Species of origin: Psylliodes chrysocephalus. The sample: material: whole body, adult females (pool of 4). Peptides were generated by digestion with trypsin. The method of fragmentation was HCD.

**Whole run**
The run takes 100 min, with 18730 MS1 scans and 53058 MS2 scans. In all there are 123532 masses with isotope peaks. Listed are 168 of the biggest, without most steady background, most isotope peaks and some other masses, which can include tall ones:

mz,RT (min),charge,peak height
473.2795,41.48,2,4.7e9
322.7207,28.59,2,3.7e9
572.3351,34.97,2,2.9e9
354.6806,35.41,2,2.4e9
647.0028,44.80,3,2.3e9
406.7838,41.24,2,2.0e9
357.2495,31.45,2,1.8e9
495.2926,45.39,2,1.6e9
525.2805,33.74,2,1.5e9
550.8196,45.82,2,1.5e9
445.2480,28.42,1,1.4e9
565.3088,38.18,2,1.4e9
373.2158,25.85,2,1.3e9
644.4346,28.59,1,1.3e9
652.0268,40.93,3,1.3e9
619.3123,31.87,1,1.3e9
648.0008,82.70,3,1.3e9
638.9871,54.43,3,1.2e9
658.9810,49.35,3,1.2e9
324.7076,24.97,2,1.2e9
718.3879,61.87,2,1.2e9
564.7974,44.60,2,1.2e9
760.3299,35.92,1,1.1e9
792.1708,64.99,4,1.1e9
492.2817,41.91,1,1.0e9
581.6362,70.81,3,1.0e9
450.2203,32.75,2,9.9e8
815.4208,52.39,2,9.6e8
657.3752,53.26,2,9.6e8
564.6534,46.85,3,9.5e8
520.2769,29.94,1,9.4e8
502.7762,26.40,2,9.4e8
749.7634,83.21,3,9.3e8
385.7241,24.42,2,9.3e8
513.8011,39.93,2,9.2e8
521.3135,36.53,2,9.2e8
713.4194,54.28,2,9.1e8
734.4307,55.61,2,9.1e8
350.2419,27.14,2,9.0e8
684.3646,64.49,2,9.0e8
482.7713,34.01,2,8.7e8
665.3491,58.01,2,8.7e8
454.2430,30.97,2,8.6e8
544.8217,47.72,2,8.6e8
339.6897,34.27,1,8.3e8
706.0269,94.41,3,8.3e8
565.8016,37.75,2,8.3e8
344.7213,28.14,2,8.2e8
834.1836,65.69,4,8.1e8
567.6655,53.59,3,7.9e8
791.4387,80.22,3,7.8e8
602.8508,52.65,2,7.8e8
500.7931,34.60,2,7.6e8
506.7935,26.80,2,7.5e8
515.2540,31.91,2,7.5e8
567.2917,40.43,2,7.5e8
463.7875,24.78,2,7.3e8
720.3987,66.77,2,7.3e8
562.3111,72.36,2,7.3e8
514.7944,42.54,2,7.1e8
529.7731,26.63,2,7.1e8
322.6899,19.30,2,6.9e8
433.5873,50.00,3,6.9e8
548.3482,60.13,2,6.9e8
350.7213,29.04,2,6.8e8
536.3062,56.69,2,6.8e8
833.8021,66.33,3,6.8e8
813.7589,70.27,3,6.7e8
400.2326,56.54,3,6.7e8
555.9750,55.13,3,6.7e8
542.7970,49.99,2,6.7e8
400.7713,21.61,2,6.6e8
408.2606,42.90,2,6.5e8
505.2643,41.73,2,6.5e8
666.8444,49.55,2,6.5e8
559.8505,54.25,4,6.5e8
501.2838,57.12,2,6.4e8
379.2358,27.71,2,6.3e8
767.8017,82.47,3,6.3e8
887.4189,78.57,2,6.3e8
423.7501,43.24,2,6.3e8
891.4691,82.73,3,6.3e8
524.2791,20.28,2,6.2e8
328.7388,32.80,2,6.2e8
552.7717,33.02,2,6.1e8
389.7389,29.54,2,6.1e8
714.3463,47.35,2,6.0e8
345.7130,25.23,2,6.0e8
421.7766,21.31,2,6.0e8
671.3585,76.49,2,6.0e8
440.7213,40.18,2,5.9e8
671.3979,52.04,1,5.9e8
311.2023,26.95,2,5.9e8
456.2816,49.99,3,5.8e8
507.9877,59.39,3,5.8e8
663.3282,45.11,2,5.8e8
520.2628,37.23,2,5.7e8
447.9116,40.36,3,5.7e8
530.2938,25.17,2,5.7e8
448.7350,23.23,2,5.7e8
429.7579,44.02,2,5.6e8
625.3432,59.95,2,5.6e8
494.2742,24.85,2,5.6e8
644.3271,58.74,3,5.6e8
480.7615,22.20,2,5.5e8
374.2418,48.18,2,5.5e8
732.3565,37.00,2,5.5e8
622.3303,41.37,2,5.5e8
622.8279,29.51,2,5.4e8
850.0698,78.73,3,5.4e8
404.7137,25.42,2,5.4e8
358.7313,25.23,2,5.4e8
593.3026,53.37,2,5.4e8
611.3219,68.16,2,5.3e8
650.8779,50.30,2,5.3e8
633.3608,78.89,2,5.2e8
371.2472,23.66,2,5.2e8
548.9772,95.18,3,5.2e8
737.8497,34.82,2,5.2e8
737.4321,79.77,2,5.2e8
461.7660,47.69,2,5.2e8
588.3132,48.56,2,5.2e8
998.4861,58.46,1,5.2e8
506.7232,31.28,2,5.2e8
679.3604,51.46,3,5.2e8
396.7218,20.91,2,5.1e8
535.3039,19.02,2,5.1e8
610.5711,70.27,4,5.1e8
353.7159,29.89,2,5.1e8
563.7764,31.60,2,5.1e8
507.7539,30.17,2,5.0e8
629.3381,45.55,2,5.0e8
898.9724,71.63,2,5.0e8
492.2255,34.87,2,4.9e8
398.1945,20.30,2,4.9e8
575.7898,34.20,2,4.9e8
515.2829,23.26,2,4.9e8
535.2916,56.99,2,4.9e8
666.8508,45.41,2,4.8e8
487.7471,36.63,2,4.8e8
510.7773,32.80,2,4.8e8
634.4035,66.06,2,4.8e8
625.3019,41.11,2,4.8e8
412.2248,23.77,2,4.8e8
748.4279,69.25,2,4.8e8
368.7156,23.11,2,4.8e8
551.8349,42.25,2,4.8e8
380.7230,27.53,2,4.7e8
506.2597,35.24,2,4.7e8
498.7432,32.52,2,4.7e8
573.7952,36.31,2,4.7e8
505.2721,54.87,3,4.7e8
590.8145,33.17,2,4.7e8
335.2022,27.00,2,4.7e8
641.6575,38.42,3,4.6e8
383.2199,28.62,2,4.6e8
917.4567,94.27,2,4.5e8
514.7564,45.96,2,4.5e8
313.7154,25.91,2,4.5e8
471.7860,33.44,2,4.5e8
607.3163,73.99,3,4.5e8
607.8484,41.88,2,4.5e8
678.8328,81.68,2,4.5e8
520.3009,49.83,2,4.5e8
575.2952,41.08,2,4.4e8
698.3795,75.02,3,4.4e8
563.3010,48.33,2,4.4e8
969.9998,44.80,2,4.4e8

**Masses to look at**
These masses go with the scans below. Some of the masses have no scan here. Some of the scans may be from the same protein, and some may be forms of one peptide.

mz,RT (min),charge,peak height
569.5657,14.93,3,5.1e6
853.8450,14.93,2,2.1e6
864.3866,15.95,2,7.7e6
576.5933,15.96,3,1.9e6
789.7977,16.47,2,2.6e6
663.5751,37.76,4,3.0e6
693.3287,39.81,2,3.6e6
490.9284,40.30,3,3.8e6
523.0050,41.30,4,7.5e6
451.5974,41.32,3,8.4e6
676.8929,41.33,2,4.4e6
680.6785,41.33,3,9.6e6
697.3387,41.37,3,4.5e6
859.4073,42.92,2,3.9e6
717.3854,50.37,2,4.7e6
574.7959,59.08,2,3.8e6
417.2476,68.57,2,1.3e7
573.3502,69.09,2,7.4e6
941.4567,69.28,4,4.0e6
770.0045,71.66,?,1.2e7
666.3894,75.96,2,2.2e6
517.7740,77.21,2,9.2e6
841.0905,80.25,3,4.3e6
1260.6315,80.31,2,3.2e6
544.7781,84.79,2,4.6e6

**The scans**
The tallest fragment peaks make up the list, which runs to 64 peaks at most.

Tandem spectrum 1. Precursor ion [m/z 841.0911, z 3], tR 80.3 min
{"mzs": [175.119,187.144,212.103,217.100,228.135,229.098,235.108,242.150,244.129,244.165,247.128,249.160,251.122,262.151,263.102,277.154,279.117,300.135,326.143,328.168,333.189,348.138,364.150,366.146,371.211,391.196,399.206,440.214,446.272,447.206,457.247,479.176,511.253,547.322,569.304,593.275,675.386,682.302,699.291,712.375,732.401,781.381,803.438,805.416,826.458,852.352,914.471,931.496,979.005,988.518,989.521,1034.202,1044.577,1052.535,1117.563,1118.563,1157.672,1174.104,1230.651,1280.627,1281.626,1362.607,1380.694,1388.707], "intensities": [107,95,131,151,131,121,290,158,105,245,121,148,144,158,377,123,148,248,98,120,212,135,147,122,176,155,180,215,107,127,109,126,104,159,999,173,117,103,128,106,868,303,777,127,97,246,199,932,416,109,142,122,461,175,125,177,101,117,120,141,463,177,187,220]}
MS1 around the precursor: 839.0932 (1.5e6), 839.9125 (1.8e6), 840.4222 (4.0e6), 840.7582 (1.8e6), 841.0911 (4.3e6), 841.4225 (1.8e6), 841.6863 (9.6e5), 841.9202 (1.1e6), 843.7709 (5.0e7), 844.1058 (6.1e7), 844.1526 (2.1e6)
Best candidate: FMSVQSGDPNLDALIQAGQTLASR as its M+2 isotope (confidence 95%)
Labelled peaks: 175.119 = y1+, 212.103 = int. PN, 228.135 = int. VQ, 242.150 = int. IQ, 251.122 = a2+, 262.151 = y2+, 279.117 = b2+, 333.189 = y3+, 348.138 = b3-H2O+, 366.146 = b3+, 440.214 = int. DPNL, 446.272 = y4+, 447.206 = b4-H2O+, 457.247 = y9-H2O++, 511.253 = int. PNLDA, 547.322 = y5+, 593.275 = b5+, 675.386 = y6+, 732.401 = y7+, 803.438 = y8+, 852.352 = b8+, 914.471 = y9-NH3+, 931.496 = y9+, 1044.577 = y10+, 1157.672 = y11+, 1362.607 = b13+

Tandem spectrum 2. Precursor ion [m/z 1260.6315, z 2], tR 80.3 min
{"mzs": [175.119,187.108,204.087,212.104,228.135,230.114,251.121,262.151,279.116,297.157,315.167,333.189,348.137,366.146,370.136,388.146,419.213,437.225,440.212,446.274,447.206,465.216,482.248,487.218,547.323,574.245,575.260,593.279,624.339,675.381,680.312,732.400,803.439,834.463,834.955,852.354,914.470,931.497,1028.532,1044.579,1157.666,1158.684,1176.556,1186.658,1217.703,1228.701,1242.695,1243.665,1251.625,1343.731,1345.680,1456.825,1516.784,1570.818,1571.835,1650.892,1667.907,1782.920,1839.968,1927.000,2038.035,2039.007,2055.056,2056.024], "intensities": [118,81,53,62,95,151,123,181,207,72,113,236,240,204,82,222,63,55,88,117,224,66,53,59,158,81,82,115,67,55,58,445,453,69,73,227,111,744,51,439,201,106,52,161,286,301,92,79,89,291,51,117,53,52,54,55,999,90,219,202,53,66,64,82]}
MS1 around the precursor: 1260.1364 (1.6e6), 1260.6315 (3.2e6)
Best candidate: FMSVQSGDPNLDALIQAGQTLASR as its M+1 isotope (confidence 99%)
Labelled peaks: 175.119 = y1+, 187.108 = int. SV, 212.104 = int. PN, 228.135 = int. VQ, 230.114 = int. QT, 251.121 = a2+, 262.151 = y2+, 279.116 = b2+, 297.157 = int. SVQ-H2O, 315.167 = int. SVQ, 333.189 = y3+, 348.137 = b3-H2O+, 366.146 = b3+, 388.146 = int. QSGD, 437.225 = a4+, 440.212 = int. DPNL, 446.274 = y4+, 447.206 = b4-H2O+, 465.216 = b4+, 547.323 = y5+, 575.260 = b5-H2O+, 593.279 = b5+, 624.339 = int. PNLDAL, 675.381 = y6+, 680.312 = b6+, 732.400 = y7+, 803.439 = y8+, 834.463 = y16++, 852.354 = b8+, 914.470 = y9-NH3+, 931.497 = y9+, 1044.579 = y10+, 1157.666 = y11+, 1176.556 = b11+, 1228.701 = y12+, 1251.625 = prec-NH3++, 1343.731 = y13+, 1456.825 = y14+, 1650.892 = y16-NH3+, 1667.907 = y16+, 1782.920 = y17+, 1839.968 = y18+, 1927.000 = y19+, 2038.035 = y20-NH3+, 2055.056 = y20+

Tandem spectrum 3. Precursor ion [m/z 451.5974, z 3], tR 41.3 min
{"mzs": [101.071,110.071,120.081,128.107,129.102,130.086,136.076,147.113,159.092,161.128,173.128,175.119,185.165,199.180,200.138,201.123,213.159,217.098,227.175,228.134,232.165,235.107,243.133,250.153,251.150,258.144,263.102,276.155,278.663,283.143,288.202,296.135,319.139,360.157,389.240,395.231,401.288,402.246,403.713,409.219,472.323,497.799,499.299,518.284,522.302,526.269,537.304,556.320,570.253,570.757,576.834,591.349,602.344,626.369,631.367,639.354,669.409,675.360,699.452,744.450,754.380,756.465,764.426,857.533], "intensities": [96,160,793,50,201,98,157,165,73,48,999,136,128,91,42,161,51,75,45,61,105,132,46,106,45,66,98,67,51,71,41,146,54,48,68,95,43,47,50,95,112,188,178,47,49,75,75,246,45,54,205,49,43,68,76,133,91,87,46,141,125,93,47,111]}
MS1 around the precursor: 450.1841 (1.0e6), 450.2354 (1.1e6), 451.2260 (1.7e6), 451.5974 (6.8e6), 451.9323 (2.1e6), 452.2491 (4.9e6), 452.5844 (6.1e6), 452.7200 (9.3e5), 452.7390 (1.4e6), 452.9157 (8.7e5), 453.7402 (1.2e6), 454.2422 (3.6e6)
Best candidate: TVGTHLLLELEK (confidence 99%)
Labelled peaks: 110.071 = H immonium, 129.102 = y1-H2O+, 130.086 = y1-NH3+, 147.113 = y1+, 173.128 = a2+, 201.123 = b2+, 258.144 = b3+, 276.155 = y2+, 296.135 = int. GTH, 389.240 = y3+, 409.219 = int. GTHL, 497.799 = y8++, 518.284 = y4+, 576.834 = y10++, 626.369 = y11++, 631.367 = y5+, 744.450 = y6+, 857.533 = y7+

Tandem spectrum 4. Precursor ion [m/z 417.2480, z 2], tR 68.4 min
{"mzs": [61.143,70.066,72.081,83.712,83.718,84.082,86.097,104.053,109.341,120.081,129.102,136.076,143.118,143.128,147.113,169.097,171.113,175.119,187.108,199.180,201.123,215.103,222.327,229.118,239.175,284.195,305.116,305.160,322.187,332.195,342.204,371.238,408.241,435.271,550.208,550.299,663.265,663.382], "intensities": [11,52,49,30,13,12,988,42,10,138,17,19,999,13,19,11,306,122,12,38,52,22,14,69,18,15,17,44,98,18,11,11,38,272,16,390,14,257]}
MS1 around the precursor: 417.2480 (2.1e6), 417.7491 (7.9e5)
Best candidate: GLLDIFR (confidence 85%) / GLLDLFR (confidence 10%)
Labelled peaks, assuming the first: 86.097 = L/I immonium, 120.081 = F immonium, 143.118 = a2+, 171.113 = b2+, 175.119 = y1+, 201.123 = int. LD-CO, 229.118 = int. LD, 284.195 = b3+, 305.160 = y2-NH3+, 322.187 = y2+, 332.195 = y5++, 342.204 = int. LLD, 408.241 = prec-H2O++, 435.271 = y3+, 550.299 = y4+, 663.382 = y5+

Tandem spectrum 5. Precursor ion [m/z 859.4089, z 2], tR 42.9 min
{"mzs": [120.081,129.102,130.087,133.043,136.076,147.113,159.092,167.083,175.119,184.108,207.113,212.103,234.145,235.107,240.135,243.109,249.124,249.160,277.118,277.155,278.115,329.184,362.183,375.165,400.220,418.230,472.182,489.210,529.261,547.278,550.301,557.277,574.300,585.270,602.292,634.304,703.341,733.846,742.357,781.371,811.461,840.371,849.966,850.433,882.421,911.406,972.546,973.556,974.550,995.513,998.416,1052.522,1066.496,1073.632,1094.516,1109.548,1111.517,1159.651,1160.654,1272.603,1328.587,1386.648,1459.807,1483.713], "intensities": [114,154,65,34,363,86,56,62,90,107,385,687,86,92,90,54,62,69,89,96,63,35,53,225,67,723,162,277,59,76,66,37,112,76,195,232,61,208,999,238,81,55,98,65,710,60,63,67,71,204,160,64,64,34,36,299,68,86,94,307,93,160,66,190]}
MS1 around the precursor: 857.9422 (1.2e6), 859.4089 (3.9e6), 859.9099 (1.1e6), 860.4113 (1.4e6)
Best candidate: AYPNYNITFSEPSSK (confidence 99%)
Labelled peaks: 120.081 = F immonium, 129.102 = y1-H2O+, 130.087 = y1-NH3+, 136.076 = Y immonium, 147.113 = y1+, 184.108 = int. PN-CO, 207.113 = a2+, 212.103 = int. PN, 234.145 = y2+, 235.107 = b2+, 249.124 = int. TF, 278.115 = int. NY, 329.184 = int. NIT, 375.165 = int. YPN, 400.220 = y4-H2O+, 418.230 = y4+, 489.210 = int. PNYN, 529.261 = y5-H2O+, 547.278 = y5+, 602.292 = int. PNYNI, 634.304 = y6+, 703.341 = int. PNYNIT, 733.846 = y13-NH3++, 742.357 = y13++, 781.371 = y7+, 882.421 = y8+, 995.513 = y9+, 1066.496 = b9-H2O+, 1109.548 = y10+, 1272.603 = y11+, 1386.648 = y12+, 1483.713 = y13+

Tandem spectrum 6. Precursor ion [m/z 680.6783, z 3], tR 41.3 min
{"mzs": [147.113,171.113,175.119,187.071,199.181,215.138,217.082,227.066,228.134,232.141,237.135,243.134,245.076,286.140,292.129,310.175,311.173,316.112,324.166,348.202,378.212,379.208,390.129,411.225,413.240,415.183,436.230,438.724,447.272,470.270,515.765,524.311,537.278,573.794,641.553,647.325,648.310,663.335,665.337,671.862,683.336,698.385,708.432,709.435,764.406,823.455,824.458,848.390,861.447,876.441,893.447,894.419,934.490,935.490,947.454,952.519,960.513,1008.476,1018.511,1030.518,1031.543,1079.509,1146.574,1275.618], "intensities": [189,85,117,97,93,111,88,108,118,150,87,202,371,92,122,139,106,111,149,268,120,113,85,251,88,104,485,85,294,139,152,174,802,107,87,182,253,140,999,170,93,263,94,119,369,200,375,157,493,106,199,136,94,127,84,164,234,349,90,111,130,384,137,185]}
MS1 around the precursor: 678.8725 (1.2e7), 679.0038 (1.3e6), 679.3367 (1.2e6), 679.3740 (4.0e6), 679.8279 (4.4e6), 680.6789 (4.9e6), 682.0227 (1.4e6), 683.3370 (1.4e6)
Best candidate: VKDQGGLYVADEVQTGFGR as its M+1 isotope (confidence 99%)
Labelled peaks: 171.113 = int. GL, 175.119 = y1+, 187.071 = int. AD, 217.082 = int. DE-CO, 227.066 = int. DE-H2O, 228.134 = int. VQ, 232.141 = y2+, 245.076 = int. DE, 286.140 = int. VAD, 316.112 = int. ADE, 324.166 = y6-H2O++, 379.208 = y3+, 415.183 = int. VADE, 436.230 = y4+, 537.278 = y5+, 573.794 = b11++, 647.325 = y6-H2O+, 648.310 = y6-NH3+, 665.337 = y6+, 698.385 = b7+, 764.406 = y7+, 861.447 = b8+, 893.447 = y8+, 960.513 = b9+, 1008.476 = y9+, 1031.543 = b10+, 1079.509 = y10+, 1146.574 = b11+, 1275.618 = b12+

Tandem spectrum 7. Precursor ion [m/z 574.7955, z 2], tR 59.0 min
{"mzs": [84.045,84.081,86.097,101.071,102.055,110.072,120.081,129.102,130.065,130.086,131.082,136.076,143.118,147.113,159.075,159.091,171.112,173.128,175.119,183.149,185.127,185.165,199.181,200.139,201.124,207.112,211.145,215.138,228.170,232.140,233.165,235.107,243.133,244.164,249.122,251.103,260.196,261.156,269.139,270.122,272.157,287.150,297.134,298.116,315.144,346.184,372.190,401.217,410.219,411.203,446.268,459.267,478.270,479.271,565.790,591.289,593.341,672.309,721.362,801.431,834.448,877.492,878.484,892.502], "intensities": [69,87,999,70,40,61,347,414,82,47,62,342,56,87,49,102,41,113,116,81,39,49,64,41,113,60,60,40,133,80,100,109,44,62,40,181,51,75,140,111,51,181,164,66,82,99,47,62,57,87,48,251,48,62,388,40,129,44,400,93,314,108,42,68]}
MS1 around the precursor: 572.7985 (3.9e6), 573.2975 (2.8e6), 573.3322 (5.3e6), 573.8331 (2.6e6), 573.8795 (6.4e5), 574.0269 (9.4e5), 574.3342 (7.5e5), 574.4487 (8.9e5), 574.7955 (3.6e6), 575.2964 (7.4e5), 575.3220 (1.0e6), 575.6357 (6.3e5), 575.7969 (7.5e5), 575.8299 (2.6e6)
Best candidate: QWLFDINGR (confidence 99%)
Labelled peaks: 84.045 = Q-NH3 immonium, 86.097 = L/I immonium, 101.071 = a1+, 120.081 = F immonium, 159.091 = W immonium, 175.119 = y1+, 232.140 = y2+, 287.150 = a2+, 297.134 = b2-H2O+, 298.116 = b2-NH3+, 315.144 = b2+, 346.184 = y3+, 410.219 = b3-H2O+, 411.203 = b3-NH3+, 459.267 = y4+, 565.790 = prec-H2O++, 672.309 = b5-H2O+, 721.362 = y6+, 834.448 = y7+

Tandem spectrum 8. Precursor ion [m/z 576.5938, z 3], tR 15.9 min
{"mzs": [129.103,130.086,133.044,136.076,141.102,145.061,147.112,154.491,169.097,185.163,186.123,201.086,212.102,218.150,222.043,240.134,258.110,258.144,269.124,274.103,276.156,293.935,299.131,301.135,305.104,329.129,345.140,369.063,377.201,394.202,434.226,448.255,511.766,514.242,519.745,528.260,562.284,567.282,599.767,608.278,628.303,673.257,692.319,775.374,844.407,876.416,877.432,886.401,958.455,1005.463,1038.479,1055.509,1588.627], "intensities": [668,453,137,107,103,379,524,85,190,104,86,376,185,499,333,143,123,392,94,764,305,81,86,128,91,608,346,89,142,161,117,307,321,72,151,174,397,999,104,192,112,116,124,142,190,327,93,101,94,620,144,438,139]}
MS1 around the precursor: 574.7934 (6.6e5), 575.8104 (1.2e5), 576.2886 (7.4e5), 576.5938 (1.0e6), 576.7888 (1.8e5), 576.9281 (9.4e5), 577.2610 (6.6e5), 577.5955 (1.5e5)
Best candidate: SGEAPAC[Carbamidomethyl]PNGPQGATDAK (confidence 99%)
Labelled peaks: 129.103 = y1-H2O+, 130.086 = y1-NH3+, 133.044 = C(cam) immonium, 141.102 = int. AP-CO, 145.061 = b2+, 147.112 = y1+, 169.097 = int. AP, 201.086 = int. EA, 212.102 = int. PN, 218.150 = y2+, 240.134 = int. APA, 258.110 = int. GEA, 269.124 = int. PNG, 274.103 = b3+, 329.129 = int. PAC[Carbamidomethyl], 345.140 = b4+, 394.202 = y8++, 434.226 = y4+, 519.745 = y11-NH3++, 528.260 = y11++, 562.284 = y6+, 599.767 = y12-NH3++, 608.278 = y12++, 673.257 = b7+, 692.319 = y14++, 844.407 = y9+, 958.455 = y10+, 1038.479 = y11-NH3+, 1055.509 = y11+

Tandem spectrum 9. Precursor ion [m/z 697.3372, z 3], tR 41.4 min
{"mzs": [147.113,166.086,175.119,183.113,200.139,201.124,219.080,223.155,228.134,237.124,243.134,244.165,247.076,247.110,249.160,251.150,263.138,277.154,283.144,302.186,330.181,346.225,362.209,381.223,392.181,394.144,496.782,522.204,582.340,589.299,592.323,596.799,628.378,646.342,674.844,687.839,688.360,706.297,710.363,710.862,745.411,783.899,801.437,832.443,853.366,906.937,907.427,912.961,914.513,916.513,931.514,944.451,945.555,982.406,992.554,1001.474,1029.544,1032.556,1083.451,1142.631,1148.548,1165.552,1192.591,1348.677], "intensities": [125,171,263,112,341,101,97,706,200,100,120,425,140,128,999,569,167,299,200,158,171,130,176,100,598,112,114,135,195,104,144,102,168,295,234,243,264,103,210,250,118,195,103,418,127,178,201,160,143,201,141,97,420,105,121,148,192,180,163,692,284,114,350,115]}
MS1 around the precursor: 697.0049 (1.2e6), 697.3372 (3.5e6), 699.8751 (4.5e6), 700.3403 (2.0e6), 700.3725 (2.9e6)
Best candidate: YLDMFAGVC[Carbamidomethyl]TVSVGHAHPK as its M+1 isotope (confidence 99%)
Labelled peaks: 147.113 = y1+, 228.134 = int. AGV, 244.165 = y2+, 249.160 = a2+, 277.154 = b2+, 381.223 = y3+, 392.181 = b3+, 394.144 = int. DMF, 596.799 = y11++, 646.342 = y6+, 674.844 = y13++, 710.363 = y14++, 710.862 = y14++ iso1, 745.411 = y7+, 783.899 = y15++, 832.443 = y8+, 906.937 = y17++, 931.514 = y9+, 1032.556 = y10+, 1192.591 = y11+, 1348.677 = y13+

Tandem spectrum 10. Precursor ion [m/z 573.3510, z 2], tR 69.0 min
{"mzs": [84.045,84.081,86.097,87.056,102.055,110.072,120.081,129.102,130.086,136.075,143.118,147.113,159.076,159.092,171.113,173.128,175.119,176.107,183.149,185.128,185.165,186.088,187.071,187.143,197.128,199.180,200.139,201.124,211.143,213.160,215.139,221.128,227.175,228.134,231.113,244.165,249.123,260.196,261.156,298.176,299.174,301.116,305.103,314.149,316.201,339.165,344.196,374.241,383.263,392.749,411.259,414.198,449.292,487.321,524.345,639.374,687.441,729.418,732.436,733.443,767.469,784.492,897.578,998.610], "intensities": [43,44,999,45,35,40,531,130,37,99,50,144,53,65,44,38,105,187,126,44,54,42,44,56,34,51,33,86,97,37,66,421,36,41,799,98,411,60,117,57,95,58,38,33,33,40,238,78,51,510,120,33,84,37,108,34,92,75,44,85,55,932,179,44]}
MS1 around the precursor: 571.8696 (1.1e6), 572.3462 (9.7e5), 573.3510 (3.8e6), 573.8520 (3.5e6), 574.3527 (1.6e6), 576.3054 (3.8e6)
Best candidate: FTLPLSLLNK (confidence 99%)
Labelled peaks: 84.081 = K-NH3 immonium, 86.097 = L/I immonium, 87.056 = N immonium, 120.081 = F immonium, 129.102 = y1-H2O+, 130.086 = y1-NH3+, 147.113 = y1+, 173.128 = int. LS-CO, 183.149 = int. LP-CO, 187.143 = int. TL-CO, 197.128 = int. TL-H2O, 199.180 = int. LL-CO, 200.139 = int. LN-CO, 201.124 = int. LS, 211.143 = int. LP, 215.139 = int. TL, 221.128 = a2+, 227.175 = int. LL, 228.134 = int. LN, 231.113 = b2-H2O+, 249.123 = b2+, 261.156 = y2+, 298.176 = int. PLS, 344.196 = b3-H2O+, 374.241 = y3+, 392.749 = y7++, 411.259 = int. LPLS, 449.292 = y8++, 487.321 = y4+, 524.345 = int. PLSLL, 687.441 = y6+, 767.469 = y7-NH3+, 784.492 = y7+, 897.578 = y8+

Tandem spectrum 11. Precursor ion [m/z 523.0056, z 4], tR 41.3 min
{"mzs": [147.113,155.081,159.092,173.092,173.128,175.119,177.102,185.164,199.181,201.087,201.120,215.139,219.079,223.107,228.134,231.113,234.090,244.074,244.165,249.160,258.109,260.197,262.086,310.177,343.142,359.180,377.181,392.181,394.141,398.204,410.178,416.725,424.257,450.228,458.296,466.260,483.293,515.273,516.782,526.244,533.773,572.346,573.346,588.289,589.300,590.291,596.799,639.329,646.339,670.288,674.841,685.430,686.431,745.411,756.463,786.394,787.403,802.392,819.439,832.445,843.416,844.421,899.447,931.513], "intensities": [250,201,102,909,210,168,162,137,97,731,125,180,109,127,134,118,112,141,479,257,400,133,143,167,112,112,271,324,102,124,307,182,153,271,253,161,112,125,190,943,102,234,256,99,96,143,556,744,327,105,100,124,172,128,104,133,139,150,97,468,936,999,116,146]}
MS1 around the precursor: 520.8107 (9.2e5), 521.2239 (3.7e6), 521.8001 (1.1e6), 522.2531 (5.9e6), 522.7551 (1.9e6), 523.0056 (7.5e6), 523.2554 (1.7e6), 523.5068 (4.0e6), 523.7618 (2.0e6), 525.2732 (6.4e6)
Best candidate: YLDMFAGVC[Carbamidomethyl]TVSVGHAHPK (confidence 99%)
Labelled peaks: 147.113 = y1+, 228.134 = int. AGV, 244.165 = y2+, 249.160 = a2+, 392.181 = b3+, 394.141 = int. DMF, 398.204 = y11+++, 416.725 = y8++, 450.228 = y13+++, 466.260 = y9++, 516.782 = y10++, 588.289 = y11-NH3++, 596.799 = y11++, 646.339 = y6+, 670.288 = b5+, 674.841 = y13++, 745.411 = y7+, 832.445 = y8+, 931.513 = y9+
Looks chimeric with: AEGFLGMYR, 2+, precursor 522.25. Ions: 175.119 = y1+, 201.087 = b2+, 258.109 = b3+, 526.244 = y4+, 639.329 = y5+, 786.394 = y6+, 843.416 = y7+

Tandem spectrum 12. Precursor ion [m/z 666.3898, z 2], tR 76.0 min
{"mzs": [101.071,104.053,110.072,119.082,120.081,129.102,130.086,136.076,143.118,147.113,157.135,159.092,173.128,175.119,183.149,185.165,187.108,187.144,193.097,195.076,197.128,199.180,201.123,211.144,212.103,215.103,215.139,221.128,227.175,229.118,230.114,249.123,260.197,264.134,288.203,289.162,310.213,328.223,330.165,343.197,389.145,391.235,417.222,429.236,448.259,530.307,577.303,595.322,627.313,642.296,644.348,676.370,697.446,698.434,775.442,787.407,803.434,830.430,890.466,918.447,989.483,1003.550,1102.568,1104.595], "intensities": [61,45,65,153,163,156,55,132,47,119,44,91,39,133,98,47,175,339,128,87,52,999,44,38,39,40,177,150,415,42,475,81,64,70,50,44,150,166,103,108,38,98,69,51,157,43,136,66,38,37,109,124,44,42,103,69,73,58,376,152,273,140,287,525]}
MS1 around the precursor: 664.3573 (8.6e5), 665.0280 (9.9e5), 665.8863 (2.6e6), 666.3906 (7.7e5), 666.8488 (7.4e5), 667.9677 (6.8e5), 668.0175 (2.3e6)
Best candidate: LITIDVVEGMLK as its M+1 isotope (confidence 99%)
Labelled peaks: 104.053 = M immonium, 129.102 = y1-H2O+, 130.086 = y1-NH3+, 147.113 = y1+, 187.108 = int. DV-CO, 187.144 = int. IT-CO, 197.128 = int. IT-H2O, 199.180 = a2+, 201.123 = int. ID-CO, 215.103 = int. DV, 215.139 = int. IT, 227.175 = b2+, 229.118 = int. ID, 260.197 = y2+, 310.213 = b3-H2O+, 328.223 = b3+, 330.165 = int. TID, 391.235 = y3+, 429.236 = int. TIDV, 448.259 = y4+, 577.303 = y5+, 676.370 = y6+, 775.442 = y7+, 890.466 = y8+, 1003.550 = y9+, 1104.595 = y10+

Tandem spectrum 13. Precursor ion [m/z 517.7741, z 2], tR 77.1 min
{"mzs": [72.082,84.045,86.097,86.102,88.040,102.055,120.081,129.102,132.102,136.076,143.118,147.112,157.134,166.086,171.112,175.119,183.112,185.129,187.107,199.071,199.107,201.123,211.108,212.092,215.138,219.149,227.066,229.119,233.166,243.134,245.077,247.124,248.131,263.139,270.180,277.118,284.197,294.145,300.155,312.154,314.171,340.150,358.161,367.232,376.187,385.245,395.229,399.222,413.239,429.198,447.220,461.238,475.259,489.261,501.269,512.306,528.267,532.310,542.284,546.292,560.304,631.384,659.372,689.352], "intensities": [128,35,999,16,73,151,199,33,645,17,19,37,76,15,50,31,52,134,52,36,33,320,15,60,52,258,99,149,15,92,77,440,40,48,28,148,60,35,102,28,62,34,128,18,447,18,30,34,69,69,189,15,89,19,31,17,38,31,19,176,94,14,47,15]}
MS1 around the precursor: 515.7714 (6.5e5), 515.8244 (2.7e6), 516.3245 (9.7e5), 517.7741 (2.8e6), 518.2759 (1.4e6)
Best candidate: VFEVALEDI (confidence 95%)
Labelled peaks: 72.082 = V immonium, 84.045 = E-H2O immonium, 86.097 = L/I immonium, 88.040 = D immonium, 102.055 = E immonium, 120.081 = F immonium, 132.102 = y1+, 143.118 = int. VA-CO, 157.134 = int. AL-CO, 171.112 = int. VA, 185.129 = int. AL, 215.138 = int. LE-CO, 219.149 = a2+, 227.066 = int. ED-H2O, 229.119 = y2-H2O+, 243.134 = int. LE, 245.077 = int. ED, 247.124 = y2+, 277.118 = int. FE, 284.197 = int. VAL, 300.155 = int. EVA, 314.171 = int. ALE, 358.161 = y3-H2O+, 376.187 = b3+, 413.239 = int. EVAL, 429.198 = int. ALED, 475.259 = b4+, 489.261 = y4+, 542.284 = y5-H2O+, 546.292 = b5+, 560.304 = y5+, 631.384 = a6+, 659.372 = b6+

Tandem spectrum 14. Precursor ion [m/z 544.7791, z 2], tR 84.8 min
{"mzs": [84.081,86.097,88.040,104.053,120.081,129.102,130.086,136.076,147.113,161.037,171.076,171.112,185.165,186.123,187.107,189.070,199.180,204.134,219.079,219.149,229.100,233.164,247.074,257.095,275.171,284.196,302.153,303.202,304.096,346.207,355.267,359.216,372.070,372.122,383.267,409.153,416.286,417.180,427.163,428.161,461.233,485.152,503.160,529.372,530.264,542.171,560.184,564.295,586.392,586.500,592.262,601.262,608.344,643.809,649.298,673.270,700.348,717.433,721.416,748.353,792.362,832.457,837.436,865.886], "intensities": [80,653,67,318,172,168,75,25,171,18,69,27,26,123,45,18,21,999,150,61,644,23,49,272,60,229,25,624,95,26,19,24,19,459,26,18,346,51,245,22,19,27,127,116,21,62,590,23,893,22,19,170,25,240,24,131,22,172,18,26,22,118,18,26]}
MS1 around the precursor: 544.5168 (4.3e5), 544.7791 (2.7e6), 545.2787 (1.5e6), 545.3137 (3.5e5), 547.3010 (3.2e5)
Best candidate: C[Pyro-carbamidomethyl]LDMGLIVGK (confidence 75%)
Labelled peaks: 84.081 = K-NH3 immonium, 86.097 = L/I immonium, 88.040 = D immonium, 104.053 = M immonium, 129.102 = y1-H2O+, 130.086 = y1-NH3+, 147.113 = y1+, 171.112 = int. GL, 186.123 = y2-H2O+, 187.107 = y2-NH3+, 189.070 = int. MG, 204.134 = y2+, 219.079 = int. DM-CO, 229.100 = a2+, 247.074 = int. DM, 257.095 = b2+, 284.196 = int. GLI, 302.153 = int. MGL, 303.202 = y3+, 304.096 = int. DMG, 359.216 = y7++, 372.122 = b3+, 383.267 = int. GLIV, 416.286 = y4+, 417.180 = int. LDMG, 485.152 = b4-H2O+, 503.160 = b4+, 529.372 = y5+, 542.171 = b5-H2O+, 560.184 = b5+, 586.392 = y6+, 673.270 = b6+, 717.433 = y7+, 832.457 = y8+

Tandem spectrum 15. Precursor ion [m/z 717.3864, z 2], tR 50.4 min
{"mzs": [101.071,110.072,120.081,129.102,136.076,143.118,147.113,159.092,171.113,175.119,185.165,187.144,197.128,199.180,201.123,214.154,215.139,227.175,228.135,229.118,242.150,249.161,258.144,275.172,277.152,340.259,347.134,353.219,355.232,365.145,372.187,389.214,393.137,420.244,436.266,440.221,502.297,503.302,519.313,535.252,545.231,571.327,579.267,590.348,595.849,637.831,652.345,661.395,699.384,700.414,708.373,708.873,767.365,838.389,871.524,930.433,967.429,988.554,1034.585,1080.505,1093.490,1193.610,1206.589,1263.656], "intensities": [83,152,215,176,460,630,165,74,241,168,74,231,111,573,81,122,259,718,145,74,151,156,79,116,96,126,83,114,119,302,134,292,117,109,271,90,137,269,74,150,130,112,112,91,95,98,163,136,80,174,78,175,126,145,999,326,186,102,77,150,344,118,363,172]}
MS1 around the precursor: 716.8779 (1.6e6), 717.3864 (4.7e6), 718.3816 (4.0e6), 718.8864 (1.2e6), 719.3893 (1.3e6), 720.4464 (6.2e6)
Best candidate: GIGN[Deamidated]GYPLAAVATTK (confidence 95%)
Labelled peaks: 129.102 = y1-H2O+, 136.076 = Y immonium, 143.118 = a2+, 147.113 = y1+, 171.113 = b2+, 228.135 = b3+, 242.150 = int. AAV, 353.219 = int. PLAA, 355.232 = int. LAAV, 393.137 = int. GN[Deamidated]GY, 420.244 = y4+, 436.266 = y9++, 519.313 = y5+, 545.231 = b6-H2O+, 590.348 = y6+, 661.395 = y7+, 708.373 = prec-H2O++, 708.873 = prec-NH3++, 871.524 = y9+, 1034.585 = y10+, 1263.656 = y13+

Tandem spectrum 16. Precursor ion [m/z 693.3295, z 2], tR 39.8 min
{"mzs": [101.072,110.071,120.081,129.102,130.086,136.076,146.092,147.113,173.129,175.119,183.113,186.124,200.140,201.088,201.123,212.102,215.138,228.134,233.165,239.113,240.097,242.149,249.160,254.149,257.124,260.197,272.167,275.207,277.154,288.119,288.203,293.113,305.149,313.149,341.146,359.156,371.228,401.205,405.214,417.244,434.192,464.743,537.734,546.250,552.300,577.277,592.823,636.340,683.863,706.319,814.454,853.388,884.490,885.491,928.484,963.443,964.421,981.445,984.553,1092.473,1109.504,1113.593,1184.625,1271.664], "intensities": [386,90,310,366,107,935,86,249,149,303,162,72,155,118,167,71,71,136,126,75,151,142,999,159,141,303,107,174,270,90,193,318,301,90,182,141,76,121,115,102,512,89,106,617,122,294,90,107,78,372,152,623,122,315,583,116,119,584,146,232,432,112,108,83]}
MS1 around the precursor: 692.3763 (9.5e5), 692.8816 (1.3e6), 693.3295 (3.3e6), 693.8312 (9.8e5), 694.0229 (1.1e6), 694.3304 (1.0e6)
Best candidate: YLQQFEC[Carbamidomethyl]ELR (confidence 99%)
Labelled peaks: 101.072 = Q immonium, 120.081 = F immonium, 136.076 = Y immonium, 175.119 = y1+, 242.149 = int. LQ, 249.160 = a2+, 257.124 = int. QQ, 277.154 = b2+, 288.203 = y2+, 405.214 = b3+, 417.244 = y3+, 546.250 = y8-H2O++, 577.277 = y4+, 706.319 = y5+, 853.388 = y6+, 963.443 = y7-H2O+, 964.421 = y7-NH3+, 981.445 = y7+, 1092.473 = y8-NH3+, 1109.504 = y8+

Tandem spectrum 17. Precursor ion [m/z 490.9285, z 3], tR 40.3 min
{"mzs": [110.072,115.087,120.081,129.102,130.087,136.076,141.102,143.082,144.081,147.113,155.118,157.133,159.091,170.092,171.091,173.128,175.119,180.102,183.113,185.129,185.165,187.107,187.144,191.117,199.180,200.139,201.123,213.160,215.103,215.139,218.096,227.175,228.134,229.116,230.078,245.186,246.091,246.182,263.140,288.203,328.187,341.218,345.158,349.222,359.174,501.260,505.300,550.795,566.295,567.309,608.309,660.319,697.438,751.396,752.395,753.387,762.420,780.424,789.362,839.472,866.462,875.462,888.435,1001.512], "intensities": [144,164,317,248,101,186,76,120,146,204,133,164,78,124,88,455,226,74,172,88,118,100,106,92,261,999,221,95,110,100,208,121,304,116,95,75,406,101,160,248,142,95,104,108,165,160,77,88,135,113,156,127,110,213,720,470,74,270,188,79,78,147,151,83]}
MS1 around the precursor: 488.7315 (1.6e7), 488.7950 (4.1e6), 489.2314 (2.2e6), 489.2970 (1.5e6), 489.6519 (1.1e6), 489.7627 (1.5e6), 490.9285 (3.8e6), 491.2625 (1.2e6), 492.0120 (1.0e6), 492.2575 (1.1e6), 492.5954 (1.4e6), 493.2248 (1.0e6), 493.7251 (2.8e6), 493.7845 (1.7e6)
Best candidate: AAIDVLVEHNSFR (confidence 99%)
Labelled peaks: 110.072 = H immonium, 115.087 = a2+, 120.081 = F immonium, 143.082 = b2+, 175.119 = y1+, 501.260 = y8++, 550.795 = y9++, 566.295 = b11-H2O++, 608.309 = y10++, 660.319 = y5+, 789.362 = y6+, 888.435 = y7+, 1001.512 = y8+

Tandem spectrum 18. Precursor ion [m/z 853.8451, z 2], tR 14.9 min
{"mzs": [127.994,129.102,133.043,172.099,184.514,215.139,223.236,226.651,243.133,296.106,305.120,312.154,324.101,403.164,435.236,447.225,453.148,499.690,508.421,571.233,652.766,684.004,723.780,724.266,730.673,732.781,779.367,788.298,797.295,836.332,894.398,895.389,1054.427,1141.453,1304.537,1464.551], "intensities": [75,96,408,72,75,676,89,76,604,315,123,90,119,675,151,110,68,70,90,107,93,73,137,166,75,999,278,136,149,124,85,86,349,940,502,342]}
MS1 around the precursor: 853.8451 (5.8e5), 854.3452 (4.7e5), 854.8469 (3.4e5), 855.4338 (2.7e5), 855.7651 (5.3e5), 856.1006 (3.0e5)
Best candidate: LEC[Carbamidomethyl]YSC[Carbamidomethyl]DNETC[Carbamidomethyl]KK (confidence 99%)
Labelled peaks: 129.102 = y1-H2O+, 133.043 = C(cam) immonium, 215.139 = a2+, 243.133 = b2+, 296.106 = int. C[Carbamidomethyl]Y-CO, 324.101 = int. C[Carbamidomethyl]Y, 403.164 = b3+, 435.236 = y3+, 571.233 = y9++, 652.766 = y10++, 723.780 = y11-H2O++, 724.266 = y11-NH3++, 732.781 = y11++, 779.367 = y6+, 788.298 = y12-H2O++, 797.295 = y12++, 894.398 = y7+, 1054.427 = y8+, 1141.453 = y9+, 1304.537 = y10+, 1464.551 = y11+

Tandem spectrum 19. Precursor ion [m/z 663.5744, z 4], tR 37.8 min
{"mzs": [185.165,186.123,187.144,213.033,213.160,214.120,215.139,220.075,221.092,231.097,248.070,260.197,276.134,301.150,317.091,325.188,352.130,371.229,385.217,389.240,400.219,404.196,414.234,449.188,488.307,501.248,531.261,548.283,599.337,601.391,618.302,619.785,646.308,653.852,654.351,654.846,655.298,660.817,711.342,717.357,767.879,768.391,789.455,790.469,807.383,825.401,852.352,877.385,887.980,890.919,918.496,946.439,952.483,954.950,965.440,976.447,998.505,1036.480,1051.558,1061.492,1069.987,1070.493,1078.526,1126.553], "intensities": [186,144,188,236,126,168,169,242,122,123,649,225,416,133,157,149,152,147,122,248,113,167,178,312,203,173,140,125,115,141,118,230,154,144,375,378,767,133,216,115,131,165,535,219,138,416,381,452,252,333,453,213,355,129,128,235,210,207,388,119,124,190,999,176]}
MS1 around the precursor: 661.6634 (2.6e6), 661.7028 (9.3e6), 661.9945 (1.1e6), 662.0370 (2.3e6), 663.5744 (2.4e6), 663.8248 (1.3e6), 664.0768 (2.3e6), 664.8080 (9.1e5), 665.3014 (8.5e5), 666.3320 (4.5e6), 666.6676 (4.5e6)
Best candidate: ITQAVTEQMDTLGHSTNIYYHTK (confidence 99%)
Labelled peaks: 187.144 = a2+, 215.139 = b2+, 301.150 = int. TQA, 325.188 = b3-H2O+, 385.217 = y3+, 400.219 = int. TQAV, 414.234 = b4+, 531.261 = y4-NH3+, 548.283 = y4+, 660.817 = y11++, 711.342 = y5+, 717.357 = y12++, 767.879 = y13++, 825.401 = y14++, 890.919 = y15++, 946.439 = y16-NH3++, 954.950 = y16++, 1061.492 = y18-NH3++, 1069.987 = y18++, 1070.493 = y18++ iso1, 1126.553 = y9+

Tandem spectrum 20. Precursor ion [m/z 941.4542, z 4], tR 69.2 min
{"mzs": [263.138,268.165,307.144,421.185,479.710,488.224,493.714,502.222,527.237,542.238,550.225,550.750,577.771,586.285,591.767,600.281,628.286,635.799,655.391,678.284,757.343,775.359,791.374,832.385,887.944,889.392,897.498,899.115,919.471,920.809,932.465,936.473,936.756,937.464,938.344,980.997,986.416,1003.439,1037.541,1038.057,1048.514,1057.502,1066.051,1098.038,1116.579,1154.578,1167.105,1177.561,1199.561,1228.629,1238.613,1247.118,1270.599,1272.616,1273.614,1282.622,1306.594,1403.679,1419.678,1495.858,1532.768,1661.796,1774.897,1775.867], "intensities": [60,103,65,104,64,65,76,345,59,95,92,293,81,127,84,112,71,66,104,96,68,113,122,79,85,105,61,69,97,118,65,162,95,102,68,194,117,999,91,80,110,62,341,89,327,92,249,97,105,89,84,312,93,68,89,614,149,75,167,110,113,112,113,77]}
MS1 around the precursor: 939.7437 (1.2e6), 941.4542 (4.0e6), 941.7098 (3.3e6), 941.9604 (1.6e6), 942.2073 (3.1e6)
Best candidate: AGHFNTFGGNPVAC[Carbamidomethyl]TTGLSVLEIIEEEKLQENC[Carbamidomethyl]K (confidence 99%)
Labelled peaks: 268.165 = int. PVA, 307.144 = y2+, 421.185 = y3+, 493.714 = b10-NH3++, 502.222 = b10++, 527.237 = b5+, 542.238 = b11-NH3++, 550.225 = y4+, 550.750 = b11++, 591.767 = b12-NH3++, 600.281 = b12++, 628.286 = b6+, 635.799 = b13++, 678.284 = y5+, 757.343 = b7-H2O+, 775.359 = b7+, 791.374 = y6+, 832.385 = b8+, 887.944 = y14++, 889.392 = b9+, 919.471 = y7+, 920.809 = y24+++, 980.997 = y16++, 986.416 = b10-NH3+, 1003.439 = b10+, 1037.541 = y17++, 1048.514 = y8+, 1066.051 = y18++, 1116.579 = y19++, 1167.105 = y20++, 1177.561 = y9+, 1199.561 = b12+, 1238.613 = y21-NH3++, 1247.118 = y21++, 1270.599 = b13+, 1273.614 = y22-H2O++, 1282.622 = y22++, 1306.594 = y10+, 1419.678 = y11+, 1532.768 = y12+, 1661.796 = y13+, 1774.897 = y14+

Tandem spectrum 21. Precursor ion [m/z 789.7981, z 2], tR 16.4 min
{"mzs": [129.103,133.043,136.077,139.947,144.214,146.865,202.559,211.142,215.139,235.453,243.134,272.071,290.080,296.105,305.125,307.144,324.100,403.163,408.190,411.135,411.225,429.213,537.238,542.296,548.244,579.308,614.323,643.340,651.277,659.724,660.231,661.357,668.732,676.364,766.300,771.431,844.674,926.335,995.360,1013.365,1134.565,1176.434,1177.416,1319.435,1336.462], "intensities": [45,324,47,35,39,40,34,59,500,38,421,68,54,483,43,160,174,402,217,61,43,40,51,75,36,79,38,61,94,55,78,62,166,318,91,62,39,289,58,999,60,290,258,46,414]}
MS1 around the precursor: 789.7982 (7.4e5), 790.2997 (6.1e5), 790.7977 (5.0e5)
Compared with scan 18, the neutral mass is about 128.09 Da lighter. Recurring here: scan 18's b2+ and b3+. Moved by the same mass: that scan's y3+ to 307.144 (y2+ here), y6+ to 651.277 (y5+ here), y7+ to 766.300 (y6+ here), y8+ to 926.335 (y7+ here), y9+ to 1013.365 (y8+ here).
Best candidate: LEC[Carbamidomethyl]YSC[Carbamidomethyl]DNETC[Carbamidomethyl]K (confidence 99%)
Labelled peaks: 129.103 = y1-H2O+, 133.043 = C(cam) immonium, 136.077 = Y immonium, 215.139 = a2+, 243.134 = b2+, 272.071 = int. EC[Carbamidomethyl]-H2O, 290.080 = int. EC[Carbamidomethyl], 296.105 = int. C[Carbamidomethyl]Y-CO, 307.144 = y2+, 324.100 = int. C[Carbamidomethyl]Y, 403.163 = b3+, 408.190 = y3+, 411.135 = int. C[Carbamidomethyl]YS, 537.238 = y4+, 651.277 = y5+, 659.724 = y10-H2O++, 660.231 = y10-H2O++ iso1, 668.732 = y10++, 766.300 = y6+, 926.335 = y7+, 995.360 = y8-H2O+, 1013.365 = y8+, 1176.434 = y9+, 1319.435 = y10-NH3+, 1336.462 = y10+

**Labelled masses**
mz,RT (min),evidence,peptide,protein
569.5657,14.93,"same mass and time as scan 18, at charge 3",LEC[Carbamidomethyl]YSC[Carbamidomethyl]DNETC[Carbamidomethyl]KK,Protein quiver (A0A9P0CNE8)
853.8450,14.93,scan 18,LEC[Carbamidomethyl]YSC[Carbamidomethyl]DNETC[Carbamidomethyl]KK,Protein quiver (A0A9P0CNE8)
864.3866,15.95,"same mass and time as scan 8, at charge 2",SGEAPAC[Carbamidomethyl]PNGPQGATDAK,Protein quiver (A0A9P0CNE8)
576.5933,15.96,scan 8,SGEAPAC[Carbamidomethyl]PNGPQGATDAK,Protein quiver (A0A9P0CNE8)
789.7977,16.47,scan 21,LEC[Carbamidomethyl]YSC[Carbamidomethyl]DNETC[Carbamidomethyl]K,Protein quiver (A0A9P0CNE8)
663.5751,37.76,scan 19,ITQAVTEQMDTLGHSTNIYYHTK,"Alanine--glyoxylate aminotransferase 2, mitochondrial (A0A9P0CSQ7)"
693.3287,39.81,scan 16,YLQQFEC[Carbamidomethyl]ELR,"Alanine--glyoxylate aminotransferase 2, mitochondrial (A0A9P0CSQ7)"
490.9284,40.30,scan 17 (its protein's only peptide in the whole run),AAIDVLVEHNSFR,Elongator complex protein 1 (A0A9P0D8C5) (rests on one peptide)
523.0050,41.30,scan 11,YLDMFAGVC[Carbamidomethyl]TVSVGHAHPK,"Alanine--glyoxylate aminotransferase 2, mitochondrial (A0A9P0CSQ7)"
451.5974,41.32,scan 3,TVGTHLLLELEK,"Alanine--glyoxylate aminotransferase 2, mitochondrial (A0A9P0CSQ7)"
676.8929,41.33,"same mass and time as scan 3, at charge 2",TVGTHLLLELEK,"Alanine--glyoxylate aminotransferase 2, mitochondrial (A0A9P0CSQ7)"
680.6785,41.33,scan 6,VKDQGGLYVADEVQTGFGR as its M+1 isotope,"Alanine--glyoxylate aminotransferase 2, mitochondrial (A0A9P0CSQ7)"
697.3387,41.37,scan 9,YLDMFAGVC[Carbamidomethyl]TVSVGHAHPK as its M+1 isotope,"Alanine--glyoxylate aminotransferase 2, mitochondrial (A0A9P0CSQ7)"
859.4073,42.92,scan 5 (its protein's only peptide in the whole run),AYPNYNITFSEPSSK,Sex-regulated protein janus-A (A0A9P0CJ44) (rests on one peptide)
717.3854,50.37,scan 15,GIGN[Deamidated]GYPLAAVATTK,"Alanine--glyoxylate aminotransferase 2, mitochondrial (A0A9P0CSQ7)"
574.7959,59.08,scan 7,QWLFDINGR,"Alanine--glyoxylate aminotransferase 2, mitochondrial (A0A9P0CSQ7)"
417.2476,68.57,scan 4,GLLDIFR,Translation initiation factor eIF2B subunit gamma (A0A9P0D770)
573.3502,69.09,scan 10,FTLPLSLLNK,Translation initiation factor eIF2B subunit gamma (A0A9P0D770)
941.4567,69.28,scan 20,AGHFNTFGGNPVAC[Carbamidomethyl]TTGLSVLEIIEEEKLQENC[Carbamidomethyl]K,"Alanine--glyoxylate aminotransferase 2, mitochondrial (A0A9P0CSQ7)"
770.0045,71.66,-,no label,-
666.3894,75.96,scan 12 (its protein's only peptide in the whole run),LITIDVVEGMLK as its M+1 isotope,Elongator complex protein 1 (A0A9P0D8C5) (rests on one peptide)
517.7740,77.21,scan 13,VFEVALEDI,"Alanine--glyoxylate aminotransferase 2, mitochondrial (A0A9P0CSQ7)"
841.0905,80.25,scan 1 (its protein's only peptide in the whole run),FMSVQSGDPNLDALIQAGQTLASR as its M+2 isotope,SGTA homodimerisation domain-containing protein (A0A9P0G5Y2) (rests on one peptide)
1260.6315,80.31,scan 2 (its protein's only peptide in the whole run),FMSVQSGDPNLDALIQAGQTLASR as its M+1 isotope,SGTA homodimerisation domain-containing protein (A0A9P0G5Y2) (rests on one peptide)
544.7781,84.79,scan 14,C[Pyro-carbamidomethyl]LDMGLIVGK (uncertain),"Alanine--glyoxylate aminotransferase 2, mitochondrial (A0A9P0CSQ7), if the peptide is right"

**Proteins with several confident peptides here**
- Scans 3, 6, 7, 9, 11, 13, 15, 16, 19 and 20: 9 peptides of Alanine--glyoxylate aminotransferase 2, mitochondrial (PSYICH_LOCUS6162, A0A9P0CSQ7). These scans cover residues 63-71, 73-114, 233-242, 279-297, 320-334, 343-388 and 468-476 of its 476 residues. Scan 14 may belong here too.
- Scans 4 and 10: 2 peptides of Translation initiation factor eIF2B subunit gamma (PSYICH_LOCUS12926, A0A9P0D770). These scans cover residues 123-129 and 186-195 of its 456 residues.
- Scans 8, 18 and 21: 3 peptides of Protein quiver (PSYICH_LOCUS7577, A0A9P0CNE8). These scans cover residues 20-32 and 78-95 of its 131 residues.
- Scans 12 and 17: 2 peptides of Elongator complex protein 1 (PSYICH_LOCUS13155, A0A9P0D8C5). These scans cover residues 633-644 and 982-994 of its 1223 residues.